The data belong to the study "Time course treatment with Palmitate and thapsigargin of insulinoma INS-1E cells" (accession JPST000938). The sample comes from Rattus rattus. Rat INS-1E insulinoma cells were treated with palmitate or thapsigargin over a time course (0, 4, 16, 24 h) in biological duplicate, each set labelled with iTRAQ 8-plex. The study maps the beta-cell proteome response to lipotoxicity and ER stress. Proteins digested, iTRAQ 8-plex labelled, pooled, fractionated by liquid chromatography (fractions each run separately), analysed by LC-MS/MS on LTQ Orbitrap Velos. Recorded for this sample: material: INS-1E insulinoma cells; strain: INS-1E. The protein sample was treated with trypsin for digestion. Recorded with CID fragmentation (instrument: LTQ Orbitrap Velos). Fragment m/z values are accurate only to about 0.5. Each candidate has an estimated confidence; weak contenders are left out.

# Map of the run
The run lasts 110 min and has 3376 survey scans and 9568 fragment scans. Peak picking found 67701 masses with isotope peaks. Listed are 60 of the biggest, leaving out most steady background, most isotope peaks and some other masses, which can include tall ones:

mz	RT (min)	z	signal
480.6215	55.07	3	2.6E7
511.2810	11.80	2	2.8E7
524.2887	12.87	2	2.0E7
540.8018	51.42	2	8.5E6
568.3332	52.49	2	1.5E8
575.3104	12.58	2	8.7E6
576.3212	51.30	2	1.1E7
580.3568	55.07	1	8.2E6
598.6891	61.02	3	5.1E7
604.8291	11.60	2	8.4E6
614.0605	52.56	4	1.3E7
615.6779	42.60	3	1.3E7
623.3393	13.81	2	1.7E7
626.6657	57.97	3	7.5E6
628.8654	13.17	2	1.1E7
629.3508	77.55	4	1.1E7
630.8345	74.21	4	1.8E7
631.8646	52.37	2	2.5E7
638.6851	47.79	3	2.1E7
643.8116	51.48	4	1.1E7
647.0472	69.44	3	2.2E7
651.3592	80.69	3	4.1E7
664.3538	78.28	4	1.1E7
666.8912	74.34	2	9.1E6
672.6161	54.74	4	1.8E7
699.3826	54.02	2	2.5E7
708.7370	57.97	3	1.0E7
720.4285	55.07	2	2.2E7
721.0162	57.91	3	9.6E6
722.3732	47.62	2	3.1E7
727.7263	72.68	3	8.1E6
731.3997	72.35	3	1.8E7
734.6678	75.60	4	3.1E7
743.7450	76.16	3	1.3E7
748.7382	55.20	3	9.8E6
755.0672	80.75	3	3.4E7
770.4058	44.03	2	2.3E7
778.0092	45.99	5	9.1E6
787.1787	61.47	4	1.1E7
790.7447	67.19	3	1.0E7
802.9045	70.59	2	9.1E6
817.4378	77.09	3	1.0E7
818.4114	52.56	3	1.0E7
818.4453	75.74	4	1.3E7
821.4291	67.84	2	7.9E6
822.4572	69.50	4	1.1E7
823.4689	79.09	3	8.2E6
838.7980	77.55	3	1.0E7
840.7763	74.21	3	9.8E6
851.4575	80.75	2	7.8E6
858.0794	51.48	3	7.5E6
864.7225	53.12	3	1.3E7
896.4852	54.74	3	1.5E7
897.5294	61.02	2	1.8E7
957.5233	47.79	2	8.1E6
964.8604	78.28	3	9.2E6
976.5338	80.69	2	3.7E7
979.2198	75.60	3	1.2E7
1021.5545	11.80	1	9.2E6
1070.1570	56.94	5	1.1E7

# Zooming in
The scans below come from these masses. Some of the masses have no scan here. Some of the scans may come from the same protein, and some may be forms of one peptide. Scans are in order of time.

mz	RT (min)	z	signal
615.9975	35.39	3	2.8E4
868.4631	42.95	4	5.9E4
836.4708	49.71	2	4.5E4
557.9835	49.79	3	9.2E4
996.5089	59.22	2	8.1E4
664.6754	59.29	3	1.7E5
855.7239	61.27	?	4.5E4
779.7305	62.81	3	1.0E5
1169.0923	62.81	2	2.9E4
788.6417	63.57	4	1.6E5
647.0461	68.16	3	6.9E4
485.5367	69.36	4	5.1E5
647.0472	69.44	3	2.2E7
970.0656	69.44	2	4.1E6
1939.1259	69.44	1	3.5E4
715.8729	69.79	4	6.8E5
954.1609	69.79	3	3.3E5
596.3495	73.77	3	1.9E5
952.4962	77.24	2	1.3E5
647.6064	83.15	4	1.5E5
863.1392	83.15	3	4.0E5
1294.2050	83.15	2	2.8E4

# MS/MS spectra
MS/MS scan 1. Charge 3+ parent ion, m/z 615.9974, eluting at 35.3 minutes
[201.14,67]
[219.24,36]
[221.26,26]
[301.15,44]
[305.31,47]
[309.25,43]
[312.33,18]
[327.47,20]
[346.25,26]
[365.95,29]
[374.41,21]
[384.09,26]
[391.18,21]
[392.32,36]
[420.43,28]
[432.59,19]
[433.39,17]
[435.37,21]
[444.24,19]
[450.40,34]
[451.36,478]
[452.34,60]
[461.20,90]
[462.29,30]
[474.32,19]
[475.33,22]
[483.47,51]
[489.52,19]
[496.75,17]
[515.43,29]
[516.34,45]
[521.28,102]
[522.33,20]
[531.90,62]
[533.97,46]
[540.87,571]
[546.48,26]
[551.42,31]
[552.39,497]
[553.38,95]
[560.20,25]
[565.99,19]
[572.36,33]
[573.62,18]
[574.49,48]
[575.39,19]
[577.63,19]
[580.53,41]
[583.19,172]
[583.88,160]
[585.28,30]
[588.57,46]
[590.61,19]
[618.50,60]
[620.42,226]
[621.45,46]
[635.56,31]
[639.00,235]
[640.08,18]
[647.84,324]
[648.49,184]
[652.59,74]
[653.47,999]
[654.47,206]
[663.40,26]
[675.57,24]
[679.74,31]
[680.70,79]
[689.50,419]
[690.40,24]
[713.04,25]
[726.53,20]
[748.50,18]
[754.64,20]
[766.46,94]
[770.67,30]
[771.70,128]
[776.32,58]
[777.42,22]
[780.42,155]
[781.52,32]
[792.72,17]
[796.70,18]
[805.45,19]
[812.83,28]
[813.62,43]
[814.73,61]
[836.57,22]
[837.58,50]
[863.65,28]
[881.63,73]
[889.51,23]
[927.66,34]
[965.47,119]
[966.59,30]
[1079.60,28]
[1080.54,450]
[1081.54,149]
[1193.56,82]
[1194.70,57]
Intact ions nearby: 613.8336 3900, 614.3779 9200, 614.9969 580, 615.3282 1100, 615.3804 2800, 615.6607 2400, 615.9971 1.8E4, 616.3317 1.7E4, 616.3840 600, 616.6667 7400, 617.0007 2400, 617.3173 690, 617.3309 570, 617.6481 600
Assignments: y1 +K[+304.2054] 451.36, y2 +T 552.39, y3 +T 653.47, y4 +I 766.46, y5 +D 881.63, y7²⁺ +GQ 533.97, y9²⁺ +VC[+57.0215] 663.40, b1 +[+304.2054]-S 392.32, b2 +E 521.28, b3 +V 620.42, b4 +C[+57.0215] 780.42, b5 +G 837.58, b6 +Q 965.47, b7 +D 1080.54, b7²⁺ 540.87, b8 +I 1193.56, b9²⁺ +T 647.84, b9-H2O²⁺ 639.00, b10-H2O²⁺ 689.50, y1+i 452.34, b2+i 522.33, y2+i 553.38, b3+i 621.45, y3+i 654.47, b4+i 781.52, b6+i 966.59, b7+i 1081.54, b8+i 1194.70
Best hit: [+304.2054]-SEVC[+57.0215]GQDITTK[+304.2054]
Estimated confidence: confident, 99%
From: Protein phosphatase 2 scaffold subunit A alpha (Ppp2r1a, A0ABK0M661, Rattus norvegicus)

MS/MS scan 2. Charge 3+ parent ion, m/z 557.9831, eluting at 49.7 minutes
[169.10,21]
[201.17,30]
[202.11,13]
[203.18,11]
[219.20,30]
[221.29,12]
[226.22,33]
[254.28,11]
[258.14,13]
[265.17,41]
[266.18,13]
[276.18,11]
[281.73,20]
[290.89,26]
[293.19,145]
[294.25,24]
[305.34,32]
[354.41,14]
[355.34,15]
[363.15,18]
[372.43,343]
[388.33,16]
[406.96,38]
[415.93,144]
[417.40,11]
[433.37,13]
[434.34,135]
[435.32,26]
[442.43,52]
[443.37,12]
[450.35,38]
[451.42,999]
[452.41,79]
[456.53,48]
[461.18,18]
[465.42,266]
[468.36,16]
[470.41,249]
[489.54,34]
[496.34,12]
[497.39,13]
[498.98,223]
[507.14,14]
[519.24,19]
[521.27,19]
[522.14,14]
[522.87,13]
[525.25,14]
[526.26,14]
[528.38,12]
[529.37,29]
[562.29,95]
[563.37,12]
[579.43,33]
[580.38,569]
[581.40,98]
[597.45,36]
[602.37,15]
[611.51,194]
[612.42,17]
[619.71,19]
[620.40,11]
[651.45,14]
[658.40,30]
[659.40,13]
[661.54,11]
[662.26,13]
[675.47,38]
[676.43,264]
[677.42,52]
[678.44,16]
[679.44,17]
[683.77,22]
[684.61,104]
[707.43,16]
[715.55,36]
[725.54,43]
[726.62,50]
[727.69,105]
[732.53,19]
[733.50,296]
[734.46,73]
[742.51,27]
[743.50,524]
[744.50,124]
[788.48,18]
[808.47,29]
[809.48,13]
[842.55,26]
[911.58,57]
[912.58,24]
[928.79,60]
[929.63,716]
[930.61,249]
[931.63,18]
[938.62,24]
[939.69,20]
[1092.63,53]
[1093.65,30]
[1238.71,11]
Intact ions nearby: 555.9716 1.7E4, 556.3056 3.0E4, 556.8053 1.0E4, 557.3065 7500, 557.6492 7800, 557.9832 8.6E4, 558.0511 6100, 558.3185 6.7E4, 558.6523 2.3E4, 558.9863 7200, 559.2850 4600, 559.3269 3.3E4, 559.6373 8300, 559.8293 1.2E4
Assignments: y1 +K[+304.2054] 451.42, y1²⁺ 226.22, y2 +E 580.38, y2²⁺ 290.89, y3 +Y 743.50, y3²⁺ 372.43, y4 +V 842.55, y5²⁺ +P 470.41, y6²⁺ +G 498.98, b1 +[+304.2054]-E 434.34, b3 +LE 676.43, b4 +G 733.50, b5²⁺ +P 415.93, b6 +V 929.63, b6²⁺ 465.42, b7 +Y 1092.63, b8²⁺ +E 611.51, y3-H2O 725.54, b2-H2O 529.37, b3-H2O 658.40, b4-H2O 715.55, b5-H2O²⁺ 406.96, b6-H2O 911.58, b6-H2O²⁺ 456.53, b1+i 435.32, y1+i 452.41, y2+i 581.40, b3-H2O+i 659.40, b3+i 677.42, b4+i 734.46, y3+i 744.50, b6-H2O+i 912.58, b6+i 930.61, b7+i 1093.65
Best hit: [+304.2054]-ELEGPVYEK[+304.2054]
Estimated confidence: confident, 99%
From: SLIT-ROBO Rho GTPase activating protein 3 (Srgap3, A0A8I6GHT9, Rattus norvegicus)

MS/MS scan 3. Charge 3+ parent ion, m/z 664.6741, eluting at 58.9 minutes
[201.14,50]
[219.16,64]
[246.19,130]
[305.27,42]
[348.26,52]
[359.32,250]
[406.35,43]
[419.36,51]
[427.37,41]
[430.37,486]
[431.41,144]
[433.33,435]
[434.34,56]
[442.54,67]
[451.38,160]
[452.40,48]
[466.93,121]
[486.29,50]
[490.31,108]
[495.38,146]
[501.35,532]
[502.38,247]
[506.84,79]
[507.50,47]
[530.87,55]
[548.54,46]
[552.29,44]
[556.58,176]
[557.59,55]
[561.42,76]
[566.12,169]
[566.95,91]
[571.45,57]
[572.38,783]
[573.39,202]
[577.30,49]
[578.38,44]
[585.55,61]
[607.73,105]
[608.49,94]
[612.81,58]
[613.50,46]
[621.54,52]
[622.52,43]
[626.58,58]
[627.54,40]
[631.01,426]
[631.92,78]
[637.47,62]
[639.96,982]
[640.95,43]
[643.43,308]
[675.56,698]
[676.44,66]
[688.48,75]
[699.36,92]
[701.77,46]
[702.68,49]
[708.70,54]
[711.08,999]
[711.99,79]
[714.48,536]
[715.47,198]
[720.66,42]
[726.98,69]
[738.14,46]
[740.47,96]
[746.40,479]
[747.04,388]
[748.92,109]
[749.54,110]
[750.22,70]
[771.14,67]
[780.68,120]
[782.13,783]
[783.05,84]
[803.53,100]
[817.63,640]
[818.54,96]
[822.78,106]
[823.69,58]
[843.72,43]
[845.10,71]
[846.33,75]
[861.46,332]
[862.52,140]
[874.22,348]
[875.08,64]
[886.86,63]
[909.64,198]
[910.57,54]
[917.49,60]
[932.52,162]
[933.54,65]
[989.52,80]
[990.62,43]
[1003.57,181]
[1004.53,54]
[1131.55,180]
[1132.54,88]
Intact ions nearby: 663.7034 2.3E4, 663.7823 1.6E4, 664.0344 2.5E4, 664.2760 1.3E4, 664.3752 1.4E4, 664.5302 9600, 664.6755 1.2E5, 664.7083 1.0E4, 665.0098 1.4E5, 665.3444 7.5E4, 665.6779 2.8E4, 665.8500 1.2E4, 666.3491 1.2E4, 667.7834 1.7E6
Assignments: y2 +AR 246.19, y3 +L 359.32, y4 +A 430.37, y5 +A 501.35, y6 +A 572.38, y7 +A 643.43, y8 +A 714.48, y9 +M[+15.9949] 861.46, y10 +Q 989.52, y10²⁺ 495.38, y11²⁺ +A 530.87, y16²⁺ 780.68, b1 +[+304.2054]-Q 433.33, b2 +G 490.31, b4 +PT 688.48, b5 +D 803.53, b6 +E 932.52, b6²⁺ 466.93, b7 +A 1003.57, b8 +Q 1131.55, b9²⁺ +M[+15.9949] 639.96, b10²⁺ +A 675.56, b11²⁺ +A 711.08, b12²⁺ +A 746.40, b13²⁺ +A 782.13, b14²⁺ +A 817.63, b15²⁺ +L 874.22, b16²⁺ +A 909.64, b9-H2O²⁺ 631.01, b1+i 434.34, y6+i 573.39, y8+i 715.47, y9+i 862.52, b6+i 933.54, y10+i 990.62, b7+i 1004.53, b8+i 1132.54
Best hit: [+304.2054]-QGPTDEAQM[+15.9949]AAAAALAR
Estimated confidence: confident, 99%
From: UBX domain protein 6 (Ubxn6, A0A0G2K012, Rattus norvegicus)

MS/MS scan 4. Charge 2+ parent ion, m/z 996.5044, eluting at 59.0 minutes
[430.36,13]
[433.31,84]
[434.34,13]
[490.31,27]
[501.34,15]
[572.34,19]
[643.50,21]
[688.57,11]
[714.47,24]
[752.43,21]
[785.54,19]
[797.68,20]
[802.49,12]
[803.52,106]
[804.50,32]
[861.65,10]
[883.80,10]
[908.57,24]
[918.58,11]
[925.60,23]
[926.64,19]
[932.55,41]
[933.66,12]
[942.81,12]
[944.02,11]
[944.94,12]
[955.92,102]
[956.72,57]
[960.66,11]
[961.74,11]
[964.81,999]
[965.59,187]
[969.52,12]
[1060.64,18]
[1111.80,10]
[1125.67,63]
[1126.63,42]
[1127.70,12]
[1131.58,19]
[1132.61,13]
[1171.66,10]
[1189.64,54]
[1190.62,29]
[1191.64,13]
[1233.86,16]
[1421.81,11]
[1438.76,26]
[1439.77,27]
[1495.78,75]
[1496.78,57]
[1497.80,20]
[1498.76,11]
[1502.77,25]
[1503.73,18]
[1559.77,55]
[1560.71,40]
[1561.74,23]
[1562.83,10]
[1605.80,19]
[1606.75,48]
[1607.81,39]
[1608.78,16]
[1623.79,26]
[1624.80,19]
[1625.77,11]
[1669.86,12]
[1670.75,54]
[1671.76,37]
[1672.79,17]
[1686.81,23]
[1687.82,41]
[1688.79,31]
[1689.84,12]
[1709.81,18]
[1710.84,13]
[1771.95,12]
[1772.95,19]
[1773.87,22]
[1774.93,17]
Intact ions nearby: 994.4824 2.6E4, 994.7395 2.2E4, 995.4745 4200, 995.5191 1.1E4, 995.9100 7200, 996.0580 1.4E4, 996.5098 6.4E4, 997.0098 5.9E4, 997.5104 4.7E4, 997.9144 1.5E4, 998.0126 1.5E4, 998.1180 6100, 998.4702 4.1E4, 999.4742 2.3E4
The same neutral mass as scan 3, in a different charge state and at about the same time. The peaks in common include scan 3's b1, b2, b5, b6, y4, y7 and y8.
Assignments: y4 430.36, y7 +AAA 643.50, y8 +A 714.47, y12 1189.64, y15 +PTD 1502.77, y16 +G 1559.77, b1 +[+304.2054]-Q 433.31, b2 +G 490.31, b5 +PTD 803.52, b6 +E 932.55, b1+i 434.34, b5+i 804.50, b6+i 933.66, y12+i 1190.62, y15+i 1503.73, y16+i 1560.71
Best hit: [+304.2054]-QGPTDEAQM[+15.9949]AAAAALAR
Estimated confidence: probable, 90%
From: UBX domain protein 6 (Ubxn6, A0A0G2K012, Rattus norvegicus)

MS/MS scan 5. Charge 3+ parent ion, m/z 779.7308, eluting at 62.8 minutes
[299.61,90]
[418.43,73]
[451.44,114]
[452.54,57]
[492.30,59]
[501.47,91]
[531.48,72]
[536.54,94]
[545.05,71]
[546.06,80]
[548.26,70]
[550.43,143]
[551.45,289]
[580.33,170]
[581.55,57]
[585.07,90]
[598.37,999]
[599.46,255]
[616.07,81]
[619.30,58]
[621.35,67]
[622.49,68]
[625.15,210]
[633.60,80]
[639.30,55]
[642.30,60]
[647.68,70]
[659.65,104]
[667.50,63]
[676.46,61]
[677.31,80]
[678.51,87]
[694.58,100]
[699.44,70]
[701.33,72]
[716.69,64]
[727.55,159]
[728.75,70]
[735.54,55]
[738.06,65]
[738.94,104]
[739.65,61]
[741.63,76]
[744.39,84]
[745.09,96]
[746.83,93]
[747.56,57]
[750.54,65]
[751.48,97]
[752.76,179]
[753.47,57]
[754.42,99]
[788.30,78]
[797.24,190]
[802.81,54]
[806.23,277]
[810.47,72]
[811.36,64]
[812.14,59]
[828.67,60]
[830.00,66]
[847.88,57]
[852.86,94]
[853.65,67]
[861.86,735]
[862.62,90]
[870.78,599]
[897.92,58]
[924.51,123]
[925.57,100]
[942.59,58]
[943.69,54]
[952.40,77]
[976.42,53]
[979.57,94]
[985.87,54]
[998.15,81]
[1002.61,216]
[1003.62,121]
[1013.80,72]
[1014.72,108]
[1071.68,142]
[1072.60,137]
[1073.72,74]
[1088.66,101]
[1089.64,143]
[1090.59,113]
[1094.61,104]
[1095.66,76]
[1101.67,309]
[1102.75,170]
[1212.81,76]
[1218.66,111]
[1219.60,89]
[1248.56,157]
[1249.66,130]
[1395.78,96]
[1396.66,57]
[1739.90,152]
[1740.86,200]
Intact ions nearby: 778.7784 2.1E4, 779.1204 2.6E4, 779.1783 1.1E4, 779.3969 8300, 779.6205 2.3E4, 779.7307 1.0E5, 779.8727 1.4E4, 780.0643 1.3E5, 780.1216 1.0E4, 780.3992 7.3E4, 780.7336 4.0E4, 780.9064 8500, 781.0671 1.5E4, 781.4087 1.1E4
Assignments: y5 501.47, y6 +P 598.37, y7 +E 727.55, y9 +NT 942.59, y10 +F 1089.64, b1 +[+304.2054]-L 418.43, b2 +L 531.48, b6 1002.61, b7 +V 1101.67, b7²⁺ 551.45, b8 +M[+15.9949] 1248.56, b9 +F 1395.78, b11²⁺ +NT 806.23, b12 +E 1739.90, b12²⁺ 870.78, y6-H2O 580.33, y8-H2O 810.47, y9-H2O 924.51, y10-H2O²⁺ 536.54, b12-H2O²⁺ 861.86, y6+i 599.46, y7+i 728.75, b6+i 1003.62, y10+i 1090.59, b7+i 1102.75, b8+i 1249.66, b9+i 1396.66, b12+i 1740.86
Best hit: [+304.2054]-LLQDNNVM[+15.9949]FNTEPPAGTR
Estimated confidence: confident, 99%
From: RBR-type E3 ubiquitin transferase (Rnf31, E9PU29, Rattus norvegicus)

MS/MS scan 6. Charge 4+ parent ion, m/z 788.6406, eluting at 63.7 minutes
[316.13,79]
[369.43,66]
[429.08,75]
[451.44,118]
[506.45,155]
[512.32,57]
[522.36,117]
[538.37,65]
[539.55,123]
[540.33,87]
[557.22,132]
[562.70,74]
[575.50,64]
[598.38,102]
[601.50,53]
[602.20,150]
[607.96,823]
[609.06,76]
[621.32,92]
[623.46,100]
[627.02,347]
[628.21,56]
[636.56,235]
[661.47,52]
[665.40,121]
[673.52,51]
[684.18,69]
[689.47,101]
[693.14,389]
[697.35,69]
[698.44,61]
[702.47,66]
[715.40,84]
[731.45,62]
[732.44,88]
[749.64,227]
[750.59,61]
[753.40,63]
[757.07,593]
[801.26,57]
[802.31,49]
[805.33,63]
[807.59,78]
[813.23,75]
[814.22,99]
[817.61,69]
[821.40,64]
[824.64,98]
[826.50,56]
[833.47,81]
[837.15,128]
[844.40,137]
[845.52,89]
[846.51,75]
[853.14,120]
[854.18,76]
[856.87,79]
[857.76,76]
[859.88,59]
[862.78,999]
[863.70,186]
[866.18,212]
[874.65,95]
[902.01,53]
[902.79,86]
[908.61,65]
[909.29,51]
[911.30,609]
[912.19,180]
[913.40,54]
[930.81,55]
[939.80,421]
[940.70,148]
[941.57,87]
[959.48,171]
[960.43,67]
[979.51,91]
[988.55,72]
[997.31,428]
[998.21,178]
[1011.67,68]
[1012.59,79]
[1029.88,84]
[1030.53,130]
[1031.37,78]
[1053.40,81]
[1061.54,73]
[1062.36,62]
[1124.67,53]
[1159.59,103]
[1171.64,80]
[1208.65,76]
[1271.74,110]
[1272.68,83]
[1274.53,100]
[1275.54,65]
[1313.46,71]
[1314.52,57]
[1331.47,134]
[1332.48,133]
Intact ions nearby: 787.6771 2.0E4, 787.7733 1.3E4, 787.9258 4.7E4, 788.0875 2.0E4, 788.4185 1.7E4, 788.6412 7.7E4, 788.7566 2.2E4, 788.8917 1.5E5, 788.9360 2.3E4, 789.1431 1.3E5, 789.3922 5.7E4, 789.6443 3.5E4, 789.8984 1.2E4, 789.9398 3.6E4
Assignments: y1 +K[+304.2054] 451.44, y2 +A 522.36, y3 +T 623.46, y5 +GH 817.61, y6 +G 874.65, y7 +H 1011.67, y7²⁺ 506.45, y8 +I 1124.67, y9 +F 1271.74, y9²⁺ 636.56, y10²⁺ +L 693.14, y11²⁺ +L 749.64, y12²⁺ +E 814.22, y13²⁺ +P 862.78, y14²⁺ +P 911.30, y14³⁺ 607.96, y15²⁺ +G 939.80, y15³⁺ 627.02, y16²⁺ +D 997.31, y16³⁺ 665.40, y21³⁺ 837.15, y22³⁺ +S 866.18, b4 429.08, b5 +Q 557.22, b7 +SA 715.40, b8 +E 844.40, b9 +D 959.48, b10 +A 1030.53, b11 +E 1159.59, b12 +D 1274.53, b13 +G 1331.47, b7-H2O 697.35, b8+i 845.52, b9+i 960.43, b10+i 1031.37, y9+i 1272.68, b12+i 1275.54, b13+i 1332.48
Best hit: IGEEQSAEDAEDGPPELLFIHGGHTAK[+304.2054]
Estimated confidence: confident, 99%
From: Histone-binding protein RBBP7 (Rbbp7, Q71UF4, Rattus norvegicus)

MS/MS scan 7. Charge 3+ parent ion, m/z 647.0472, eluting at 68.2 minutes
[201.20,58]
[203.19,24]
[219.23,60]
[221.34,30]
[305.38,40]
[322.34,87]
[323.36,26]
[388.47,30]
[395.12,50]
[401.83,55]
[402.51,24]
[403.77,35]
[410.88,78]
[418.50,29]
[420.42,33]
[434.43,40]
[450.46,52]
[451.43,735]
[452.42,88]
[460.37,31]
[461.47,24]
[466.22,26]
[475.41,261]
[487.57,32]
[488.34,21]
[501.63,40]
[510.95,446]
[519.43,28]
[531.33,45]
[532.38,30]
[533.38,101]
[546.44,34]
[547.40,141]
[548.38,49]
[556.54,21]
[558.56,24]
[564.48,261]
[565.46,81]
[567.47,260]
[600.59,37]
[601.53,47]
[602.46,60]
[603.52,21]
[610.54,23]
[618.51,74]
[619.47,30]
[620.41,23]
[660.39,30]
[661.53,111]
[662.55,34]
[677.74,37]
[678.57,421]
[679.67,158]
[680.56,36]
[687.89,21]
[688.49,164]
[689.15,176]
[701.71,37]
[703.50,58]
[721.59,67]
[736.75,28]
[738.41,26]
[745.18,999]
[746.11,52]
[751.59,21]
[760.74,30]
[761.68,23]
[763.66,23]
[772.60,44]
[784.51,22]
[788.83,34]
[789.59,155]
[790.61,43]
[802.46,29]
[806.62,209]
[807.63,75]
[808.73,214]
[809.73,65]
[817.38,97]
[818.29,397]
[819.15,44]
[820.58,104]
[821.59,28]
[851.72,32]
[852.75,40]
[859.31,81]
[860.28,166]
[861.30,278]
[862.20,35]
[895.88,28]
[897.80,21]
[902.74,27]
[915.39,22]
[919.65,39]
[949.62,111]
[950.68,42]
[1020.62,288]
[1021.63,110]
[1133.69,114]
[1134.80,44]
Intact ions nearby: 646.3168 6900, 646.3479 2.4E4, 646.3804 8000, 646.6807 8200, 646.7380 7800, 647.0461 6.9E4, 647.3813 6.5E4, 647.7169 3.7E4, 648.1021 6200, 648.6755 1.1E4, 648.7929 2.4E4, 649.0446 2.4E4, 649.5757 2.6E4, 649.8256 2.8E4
Assignments: y1 +K[+304.2054] 451.43, y2 +L 564.48, y3 +N 678.57, y4 +Q 806.62, y5 +L 919.65, b1 +[+304.2054]-D 420.42, b2 +L 533.38, b4 +ST 721.59, b5 +V 820.58, b6 +E 949.62, b6²⁺ 475.41, b7 +A 1020.62, b7²⁺ 510.95, b8 +L 1133.69, b8²⁺ 567.47, b10²⁺ +QN 688.49, b11²⁺ +L 745.18, y1-NH3 434.43, y2-H2O 546.44, y2-NH3 547.40, y3-NH3 661.53, y4-NH3 789.59, b3-H2O 602.46, b4-H2O 703.50, y1+i 452.42, y2-NH3+i 548.38, y2+i 565.46, b3-H2O+i 603.52, y3-NH3+i 662.55, y3+i 679.67, y4-NH3+i 790.61, y4+i 807.63, b5+i 821.59, b6+i 950.68, b7+i 1021.63, b8+i 1134.80
Best hit: [+304.2054]-DLSTVEALQNLK[+304.2054]
Estimated confidence: confident, 99%
From: Acidic leucine-rich nuclear phosphoprotein 32 family member E (Anp32e, Q5XIE0, Rattus norvegicus)

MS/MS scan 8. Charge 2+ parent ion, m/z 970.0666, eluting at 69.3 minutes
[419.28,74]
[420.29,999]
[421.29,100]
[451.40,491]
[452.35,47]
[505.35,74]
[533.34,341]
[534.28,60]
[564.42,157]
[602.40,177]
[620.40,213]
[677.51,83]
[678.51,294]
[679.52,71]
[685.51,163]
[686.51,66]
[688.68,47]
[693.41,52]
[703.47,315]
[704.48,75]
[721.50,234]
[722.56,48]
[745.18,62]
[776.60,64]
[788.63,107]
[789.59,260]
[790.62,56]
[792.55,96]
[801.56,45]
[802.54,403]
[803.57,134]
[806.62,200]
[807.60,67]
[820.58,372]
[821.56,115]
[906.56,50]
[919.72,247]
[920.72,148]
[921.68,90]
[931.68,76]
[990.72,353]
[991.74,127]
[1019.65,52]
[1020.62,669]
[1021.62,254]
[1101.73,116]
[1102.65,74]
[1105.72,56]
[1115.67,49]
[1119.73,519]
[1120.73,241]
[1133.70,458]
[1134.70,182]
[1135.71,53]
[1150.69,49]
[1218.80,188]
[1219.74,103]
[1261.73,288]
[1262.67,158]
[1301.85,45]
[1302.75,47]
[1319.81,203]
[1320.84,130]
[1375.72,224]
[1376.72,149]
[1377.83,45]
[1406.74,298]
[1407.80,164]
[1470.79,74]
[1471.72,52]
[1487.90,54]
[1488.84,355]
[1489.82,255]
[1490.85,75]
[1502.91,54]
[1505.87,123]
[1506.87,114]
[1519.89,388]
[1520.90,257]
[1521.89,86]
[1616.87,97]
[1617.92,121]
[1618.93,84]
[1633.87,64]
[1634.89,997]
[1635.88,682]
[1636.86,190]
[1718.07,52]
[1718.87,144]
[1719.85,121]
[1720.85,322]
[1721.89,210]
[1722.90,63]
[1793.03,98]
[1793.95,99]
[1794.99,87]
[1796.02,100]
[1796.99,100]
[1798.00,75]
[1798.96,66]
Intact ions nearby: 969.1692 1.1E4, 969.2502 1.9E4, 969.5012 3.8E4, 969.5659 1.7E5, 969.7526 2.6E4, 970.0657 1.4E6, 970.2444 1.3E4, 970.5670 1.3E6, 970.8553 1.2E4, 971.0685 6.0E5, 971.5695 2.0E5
Same neutral mass as scan 7, at another charge. The peaks in common include that scan's b5, b7, b8, y1, y2, y3, y4 and y5.
Assignments: y1 +K[+304.2054] 451.40, y2 +L 564.42, y3 +N 678.51, y4 +Q 806.62, y5 +L 919.72, y6 +A 990.72, y7 +E 1119.73, y8 +V 1218.80, y9 +T 1319.81, y10 +S 1406.74, y11 +L 1519.89, b1 +[+304.2054]-D 420.29, b2 +L 533.34, b3 +S 620.40, b4 +T 721.50, b5 +V 820.58, b7 +EA 1020.62, b8 +L 1133.70, b9 +Q 1261.73, b10 +N 1375.72, b11 +L 1488.84, y4-H2O 788.63, y4-NH3 789.59, y7-H2O 1101.73, y9-H2O 1301.85, y9-NH3 1302.75, y11-NH3 1502.91, b3-H2O 602.40, b4-H2O 703.47, b5-H2O 802.54, b6-H2O 931.68, b8-H2O 1115.67, b11-H2O 1470.79, a2 505.35, a4 693.41, a5 792.55, a8 1105.72, b1+i 421.29, y1+i 452.35, b2+i 534.28, y3+i 679.52, b4-H2O+i 704.48, b4+i 722.56, y4-NH3+i 790.62, b5-H2O+i 803.57, y4+i 807.60, b5+i 821.56, y5+i 920.72, y6+i 991.74, b7+i 1021.62, y7+i 1120.73, b8+i 1134.70, y8+i 1219.74, b9+i 1262.67, y9+i 1320.84, b10+i 1376.72, y10+i 1407.80, b11-H2O+i 1471.72, b11+i 1489.82, y11+i 1520.90
Best hit: [+304.2054]-DLSTVEALQNLK[+304.2054]
Estimated confidence: confident, 99%
From: Acidic leucine-rich nuclear phosphoprotein 32 family member E (Anp32e, Q5XIE0, Rattus norvegicus)

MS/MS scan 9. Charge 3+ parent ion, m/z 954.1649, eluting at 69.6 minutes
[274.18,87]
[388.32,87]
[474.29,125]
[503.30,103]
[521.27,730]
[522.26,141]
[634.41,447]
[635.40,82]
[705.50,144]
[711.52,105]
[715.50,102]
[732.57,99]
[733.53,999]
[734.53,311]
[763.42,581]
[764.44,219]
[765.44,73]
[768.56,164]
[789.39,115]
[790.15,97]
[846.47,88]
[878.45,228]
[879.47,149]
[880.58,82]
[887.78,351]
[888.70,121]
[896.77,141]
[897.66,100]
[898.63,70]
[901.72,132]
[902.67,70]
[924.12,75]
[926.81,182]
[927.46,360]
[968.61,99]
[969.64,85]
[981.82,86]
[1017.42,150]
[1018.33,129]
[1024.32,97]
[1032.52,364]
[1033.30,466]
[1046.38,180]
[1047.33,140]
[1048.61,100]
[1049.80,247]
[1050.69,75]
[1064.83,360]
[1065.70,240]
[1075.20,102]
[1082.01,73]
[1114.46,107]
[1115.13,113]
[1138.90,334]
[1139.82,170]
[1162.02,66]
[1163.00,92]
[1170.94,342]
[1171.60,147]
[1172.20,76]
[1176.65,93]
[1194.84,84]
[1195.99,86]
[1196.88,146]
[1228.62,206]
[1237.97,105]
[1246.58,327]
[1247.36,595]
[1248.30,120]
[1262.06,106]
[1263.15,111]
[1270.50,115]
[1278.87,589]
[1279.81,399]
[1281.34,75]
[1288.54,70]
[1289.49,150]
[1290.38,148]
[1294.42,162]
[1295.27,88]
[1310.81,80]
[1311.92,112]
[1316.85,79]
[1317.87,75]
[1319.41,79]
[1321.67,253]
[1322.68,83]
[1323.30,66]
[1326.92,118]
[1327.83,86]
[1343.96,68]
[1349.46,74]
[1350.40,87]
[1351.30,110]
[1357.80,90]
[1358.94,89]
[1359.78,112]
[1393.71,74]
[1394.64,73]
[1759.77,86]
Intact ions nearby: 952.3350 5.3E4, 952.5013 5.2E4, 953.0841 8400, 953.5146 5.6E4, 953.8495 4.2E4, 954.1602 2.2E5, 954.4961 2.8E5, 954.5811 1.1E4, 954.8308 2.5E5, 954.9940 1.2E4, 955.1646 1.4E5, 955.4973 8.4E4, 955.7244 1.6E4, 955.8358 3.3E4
Assignments: y2 +VR 274.18, y4 +AE 474.29, y6 +C[+57.0215]E 763.42, y7 +D 878.45, y8 +K[+304.2054] 1310.81, y15²⁺ 1064.83, y16²⁺ +V 1114.46, y17²⁺ +L 1170.94, b2 +[+304.2054]-TD 521.27, b3 +L 634.41, b4 +V 733.53, b6 +PA 901.72, b7 +F 1048.61, b8 +Q 1176.65, b13²⁺ 1049.80, b17²⁺ 1294.42, b18²⁺ +V 1343.96, b2-H2O 503.30, b4-H2O 715.50, a4 705.50, b2+i 522.26, b3+i 635.40, b4+i 734.53, y6+i 764.44, y7+i 879.47, b6+i 902.67
Best hit: [+304.2054]-TDLVPAFQNLM[+15.9949]K[+304.2054]DC[+57.0215]EAEVR
Estimated confidence: confident, 99%
From: Protein phosphatase 2 scaffold subunit A alpha (Ppp2r1a, A0ABK0M661, Rattus norvegicus)

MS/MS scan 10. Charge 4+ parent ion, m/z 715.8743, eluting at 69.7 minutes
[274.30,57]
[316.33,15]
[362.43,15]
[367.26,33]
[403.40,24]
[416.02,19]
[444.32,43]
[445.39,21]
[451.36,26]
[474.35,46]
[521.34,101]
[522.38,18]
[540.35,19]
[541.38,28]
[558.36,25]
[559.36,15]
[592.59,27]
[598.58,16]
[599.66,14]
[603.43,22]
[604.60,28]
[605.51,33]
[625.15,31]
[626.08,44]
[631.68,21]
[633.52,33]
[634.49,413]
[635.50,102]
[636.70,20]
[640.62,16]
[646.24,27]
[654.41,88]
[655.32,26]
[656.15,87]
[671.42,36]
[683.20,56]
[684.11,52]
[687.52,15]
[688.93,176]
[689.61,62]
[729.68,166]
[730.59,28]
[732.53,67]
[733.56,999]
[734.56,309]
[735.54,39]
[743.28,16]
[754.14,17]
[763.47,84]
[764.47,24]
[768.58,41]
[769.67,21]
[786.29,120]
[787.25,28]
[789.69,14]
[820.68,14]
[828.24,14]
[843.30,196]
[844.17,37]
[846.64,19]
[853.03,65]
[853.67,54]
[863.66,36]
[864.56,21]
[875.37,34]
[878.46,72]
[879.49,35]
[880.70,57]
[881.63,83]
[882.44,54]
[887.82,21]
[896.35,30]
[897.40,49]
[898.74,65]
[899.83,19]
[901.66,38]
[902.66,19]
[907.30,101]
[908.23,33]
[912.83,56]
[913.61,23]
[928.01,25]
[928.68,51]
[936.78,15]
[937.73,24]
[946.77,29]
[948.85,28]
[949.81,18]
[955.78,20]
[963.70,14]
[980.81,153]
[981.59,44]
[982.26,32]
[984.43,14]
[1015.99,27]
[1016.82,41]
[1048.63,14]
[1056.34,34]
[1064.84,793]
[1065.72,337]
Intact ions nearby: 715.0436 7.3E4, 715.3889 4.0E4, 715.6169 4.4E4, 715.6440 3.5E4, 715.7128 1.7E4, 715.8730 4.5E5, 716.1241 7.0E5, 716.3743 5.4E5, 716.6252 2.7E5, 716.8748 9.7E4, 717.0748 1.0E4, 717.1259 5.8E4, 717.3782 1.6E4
The same neutral mass as scan 9, at another charge and at about the same time. Recurring here: scan 9's b3, b4, b6, y2, y4, y6, y7 and y15²⁺.
Assignments: y2 +VR 274.30, y3 +E 403.40, y4 +A 474.35, y5 +E 603.43, y6 +C[+57.0215] 763.47, y7 +D 878.46, y8²⁺ +K[+304.2054] 656.15, y9²⁺ +M[+15.9949] 729.68, y10²⁺ +L 786.29, y11²⁺ +N 843.30, y12²⁺ +Q 907.30, y13²⁺ +F 980.81, y13³⁺ 654.41, y15²⁺ +PA 1064.84, b2 +[+304.2054]-TD 521.34, b3 +L 634.49, b4 +V 733.56, b6 +PA 901.66, b2+i 522.38, b3+i 635.50, b4+i 734.56, y6+i 764.47, y7+i 879.49, b6+i 902.66
Best hit: [+304.2054]-TDLVPAFQNLM[+15.9949]K[+304.2054]DC[+57.0215]EAEVR
Estimated confidence: confident, 99%
From: Protein phosphatase 2 scaffold subunit A alpha (Ppp2r1a, A0ABK0M661, Rattus norvegicus)

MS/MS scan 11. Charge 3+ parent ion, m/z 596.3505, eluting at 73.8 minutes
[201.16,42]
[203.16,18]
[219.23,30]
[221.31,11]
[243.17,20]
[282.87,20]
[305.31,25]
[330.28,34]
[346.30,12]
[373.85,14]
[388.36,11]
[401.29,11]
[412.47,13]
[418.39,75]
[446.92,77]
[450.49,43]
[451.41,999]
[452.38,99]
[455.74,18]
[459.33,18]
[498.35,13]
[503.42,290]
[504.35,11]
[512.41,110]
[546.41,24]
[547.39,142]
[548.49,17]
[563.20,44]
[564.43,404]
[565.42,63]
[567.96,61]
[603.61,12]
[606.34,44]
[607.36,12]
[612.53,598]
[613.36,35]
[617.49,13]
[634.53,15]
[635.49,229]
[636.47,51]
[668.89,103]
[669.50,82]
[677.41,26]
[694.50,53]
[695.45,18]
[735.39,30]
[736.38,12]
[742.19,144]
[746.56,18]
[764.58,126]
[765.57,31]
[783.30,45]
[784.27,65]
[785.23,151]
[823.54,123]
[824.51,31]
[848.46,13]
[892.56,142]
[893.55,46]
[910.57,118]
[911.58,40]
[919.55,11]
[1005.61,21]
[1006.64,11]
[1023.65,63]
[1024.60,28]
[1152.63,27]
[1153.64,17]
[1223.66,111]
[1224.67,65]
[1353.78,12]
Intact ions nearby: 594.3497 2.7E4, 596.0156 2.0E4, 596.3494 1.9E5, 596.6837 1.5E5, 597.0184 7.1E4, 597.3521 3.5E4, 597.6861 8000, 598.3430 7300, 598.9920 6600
Assignments: y1 +K[+304.2054] 451.41, y2 +L 564.43, y2²⁺ 282.87, y3 +A 635.49, y4 +E 764.58, b1 +[+304.2054]-L 418.39, b3 +EF 694.50, b4 +E 823.54, b5 +S 910.57, b6 +L 1023.65, b6²⁺ 512.41, b7 +E 1152.63, b8 +A 1223.66, b8²⁺ 612.53, b9²⁺ +L 668.89, y2-H2O 546.41, b5-H2O 892.56, b5-H2O²⁺ 446.92, b6-H2O 1005.61, b6-H2O²⁺ 503.42, b7-H2O²⁺ 567.96, b2 or y7²⁺ 547.39, y1+i 452.38, y2+i 565.42, y3+i 636.47, b3+i 695.45, y4+i 765.57, b4+i 824.51, b5-H2O+i 893.55, b5+i 911.58, b6-H2O+i 1006.64, b6+i 1024.60, b7+i 1153.64, b8+i 1224.67
Best hit: [+304.2054]-LEFESLEALK[+304.2054]
Estimated confidence: confident, 99%
From: Anoctamin (Ano10, A0ABK0LE79, Rattus norvegicus)

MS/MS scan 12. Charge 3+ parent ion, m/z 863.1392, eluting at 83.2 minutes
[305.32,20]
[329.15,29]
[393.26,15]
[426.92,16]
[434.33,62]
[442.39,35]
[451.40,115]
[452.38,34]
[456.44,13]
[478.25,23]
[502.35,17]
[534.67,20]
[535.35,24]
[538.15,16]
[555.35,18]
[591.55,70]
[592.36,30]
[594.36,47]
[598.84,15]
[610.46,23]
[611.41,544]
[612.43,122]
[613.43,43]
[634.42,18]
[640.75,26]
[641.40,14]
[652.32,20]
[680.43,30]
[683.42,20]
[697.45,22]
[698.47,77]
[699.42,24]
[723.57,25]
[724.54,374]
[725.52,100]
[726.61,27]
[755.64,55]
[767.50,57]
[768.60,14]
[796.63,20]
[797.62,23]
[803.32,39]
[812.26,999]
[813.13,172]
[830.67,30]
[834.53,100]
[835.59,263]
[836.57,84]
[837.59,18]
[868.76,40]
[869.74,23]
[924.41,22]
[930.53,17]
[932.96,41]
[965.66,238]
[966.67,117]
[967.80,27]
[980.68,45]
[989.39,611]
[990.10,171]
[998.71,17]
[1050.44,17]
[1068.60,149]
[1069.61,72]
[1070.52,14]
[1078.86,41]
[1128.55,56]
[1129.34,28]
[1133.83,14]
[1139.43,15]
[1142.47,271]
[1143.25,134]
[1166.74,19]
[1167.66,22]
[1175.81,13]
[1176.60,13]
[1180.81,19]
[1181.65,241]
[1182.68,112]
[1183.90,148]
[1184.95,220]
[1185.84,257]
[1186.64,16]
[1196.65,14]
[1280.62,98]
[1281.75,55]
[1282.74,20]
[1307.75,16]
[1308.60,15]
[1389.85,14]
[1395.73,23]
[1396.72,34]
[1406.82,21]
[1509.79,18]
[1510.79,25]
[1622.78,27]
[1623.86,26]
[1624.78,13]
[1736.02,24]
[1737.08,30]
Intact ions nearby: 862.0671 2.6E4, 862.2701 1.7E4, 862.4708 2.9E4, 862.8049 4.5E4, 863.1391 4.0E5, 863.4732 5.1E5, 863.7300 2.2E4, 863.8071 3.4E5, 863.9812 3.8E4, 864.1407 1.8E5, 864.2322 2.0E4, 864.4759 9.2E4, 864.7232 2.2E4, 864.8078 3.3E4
Assignments: y1 +K[+304.2054] 451.40, y2 +C[+57.0215] 611.41, y3 +L 724.54, y5 +LQ 965.66, y6 +L 1078.86, y8 +DN 1307.75, y9 +V 1406.82, b2 +[+304.2054]-ET 535.35, b3 +Y 698.47, b6 +C[+57.0215]PL 1068.60, b7 +I 1181.65, b8 +V 1280.62, b9 +D 1395.73, b10 +N 1509.79, b10²⁺ 755.64, b11 +L 1622.78, b11²⁺ 812.26, b12 +L 1736.02, b12²⁺ 868.76, b14²⁺ +QL 989.39, y2-NH3 594.36, y4-H2O 834.53, y4-NH3 835.59, b3-H2O 680.43, y1+i 452.38, y2+i 612.43, b3+i 699.42, y3+i 725.52, y4-NH3+i 836.57, y5+i 966.67, b6+i 1069.61, b7+i 1182.68, b8+i 1281.75, y8+i 1308.60, b11+i 1623.86, b12+i 1737.08
Best hit: [+304.2054]-ETYC[+57.0215]PLIVDNLLQLC[+57.0215]K[+304.2054]
Estimated confidence: confident, 99%
From: Large ribosomal subunit protein mL37 (Mrpl37, Q6AXT0, Rattus norvegicus)

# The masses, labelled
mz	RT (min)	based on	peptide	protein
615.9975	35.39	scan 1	[+304.2054]-SEVC[+57.0215]GQDITTK[+304.2054]	Ppp2r1a
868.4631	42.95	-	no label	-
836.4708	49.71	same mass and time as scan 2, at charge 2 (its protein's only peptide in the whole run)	[+304.2054]-ELEGPVYEK[+304.2054]	Srgap3 (rests on one peptide)
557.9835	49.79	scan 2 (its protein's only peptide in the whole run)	[+304.2054]-ELEGPVYEK[+304.2054]	Srgap3 (rests on one peptide)
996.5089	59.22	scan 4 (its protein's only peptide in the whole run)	[+304.2054]-QGPTDEAQM[+15.9949]AAAAALAR	Ubxn6 (rests on one peptide)
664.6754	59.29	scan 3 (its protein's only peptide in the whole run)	[+304.2054]-QGPTDEAQM[+15.9949]AAAAALAR	Ubxn6 (rests on one peptide)
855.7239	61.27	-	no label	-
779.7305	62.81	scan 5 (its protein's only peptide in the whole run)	[+304.2054]-LLQDNNVM[+15.9949]FNTEPPAGTR	Rnf31 (rests on one peptide)
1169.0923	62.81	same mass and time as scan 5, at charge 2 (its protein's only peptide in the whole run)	[+304.2054]-LLQDNNVM[+15.9949]FNTEPPAGTR	Rnf31 (rests on one peptide)
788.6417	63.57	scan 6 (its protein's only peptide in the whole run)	IGEEQSAEDAEDGPPELLFIHGGHTAK[+304.2054]	Rbbp7 (rests on one peptide)
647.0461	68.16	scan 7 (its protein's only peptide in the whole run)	[+304.2054]-DLSTVEALQNLK[+304.2054]	Anp32e (rests on one peptide)
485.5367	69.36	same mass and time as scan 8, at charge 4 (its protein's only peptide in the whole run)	[+304.2054]-DLSTVEALQNLK[+304.2054]	Anp32e (rests on one peptide)
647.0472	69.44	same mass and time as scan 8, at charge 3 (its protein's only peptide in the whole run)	[+304.2054]-DLSTVEALQNLK[+304.2054]	Anp32e (rests on one peptide)
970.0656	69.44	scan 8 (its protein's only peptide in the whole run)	[+304.2054]-DLSTVEALQNLK[+304.2054]	Anp32e (rests on one peptide)
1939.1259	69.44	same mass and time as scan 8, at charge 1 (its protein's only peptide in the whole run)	[+304.2054]-DLSTVEALQNLK[+304.2054]	Anp32e (rests on one peptide)
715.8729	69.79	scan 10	[+304.2054]-TDLVPAFQNLM[+15.9949]K[+304.2054]DC[+57.0215]EAEVR	Ppp2r1a
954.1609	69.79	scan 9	[+304.2054]-TDLVPAFQNLM[+15.9949]K[+304.2054]DC[+57.0215]EAEVR	Ppp2r1a
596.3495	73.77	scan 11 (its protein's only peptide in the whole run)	[+304.2054]-LEFESLEALK[+304.2054]	Ano10 (rests on one peptide)
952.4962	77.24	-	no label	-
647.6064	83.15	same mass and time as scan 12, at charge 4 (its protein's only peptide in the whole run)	[+304.2054]-ETYC[+57.0215]PLIVDNLLQLC[+57.0215]K[+304.2054]	Mrpl37 (rests on one peptide)
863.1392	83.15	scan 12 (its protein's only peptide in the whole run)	[+304.2054]-ETYC[+57.0215]PLIVDNLLQLC[+57.0215]K[+304.2054]	Mrpl37 (rests on one peptide)
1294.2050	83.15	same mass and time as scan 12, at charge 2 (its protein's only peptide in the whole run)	[+304.2054]-ETYC[+57.0215]PLIVDNLLQLC[+57.0215]K[+304.2054]	Mrpl37 (rests on one peptide)

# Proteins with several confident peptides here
- Scans 1, 9 and 10: 2 peptides of Protein phosphatase 2 scaffold subunit A alpha (Ppp2r1a, A0ABK0M661, Rattus norvegicus). These scans cover residues 281-299 and 509-519 of its 593 residues.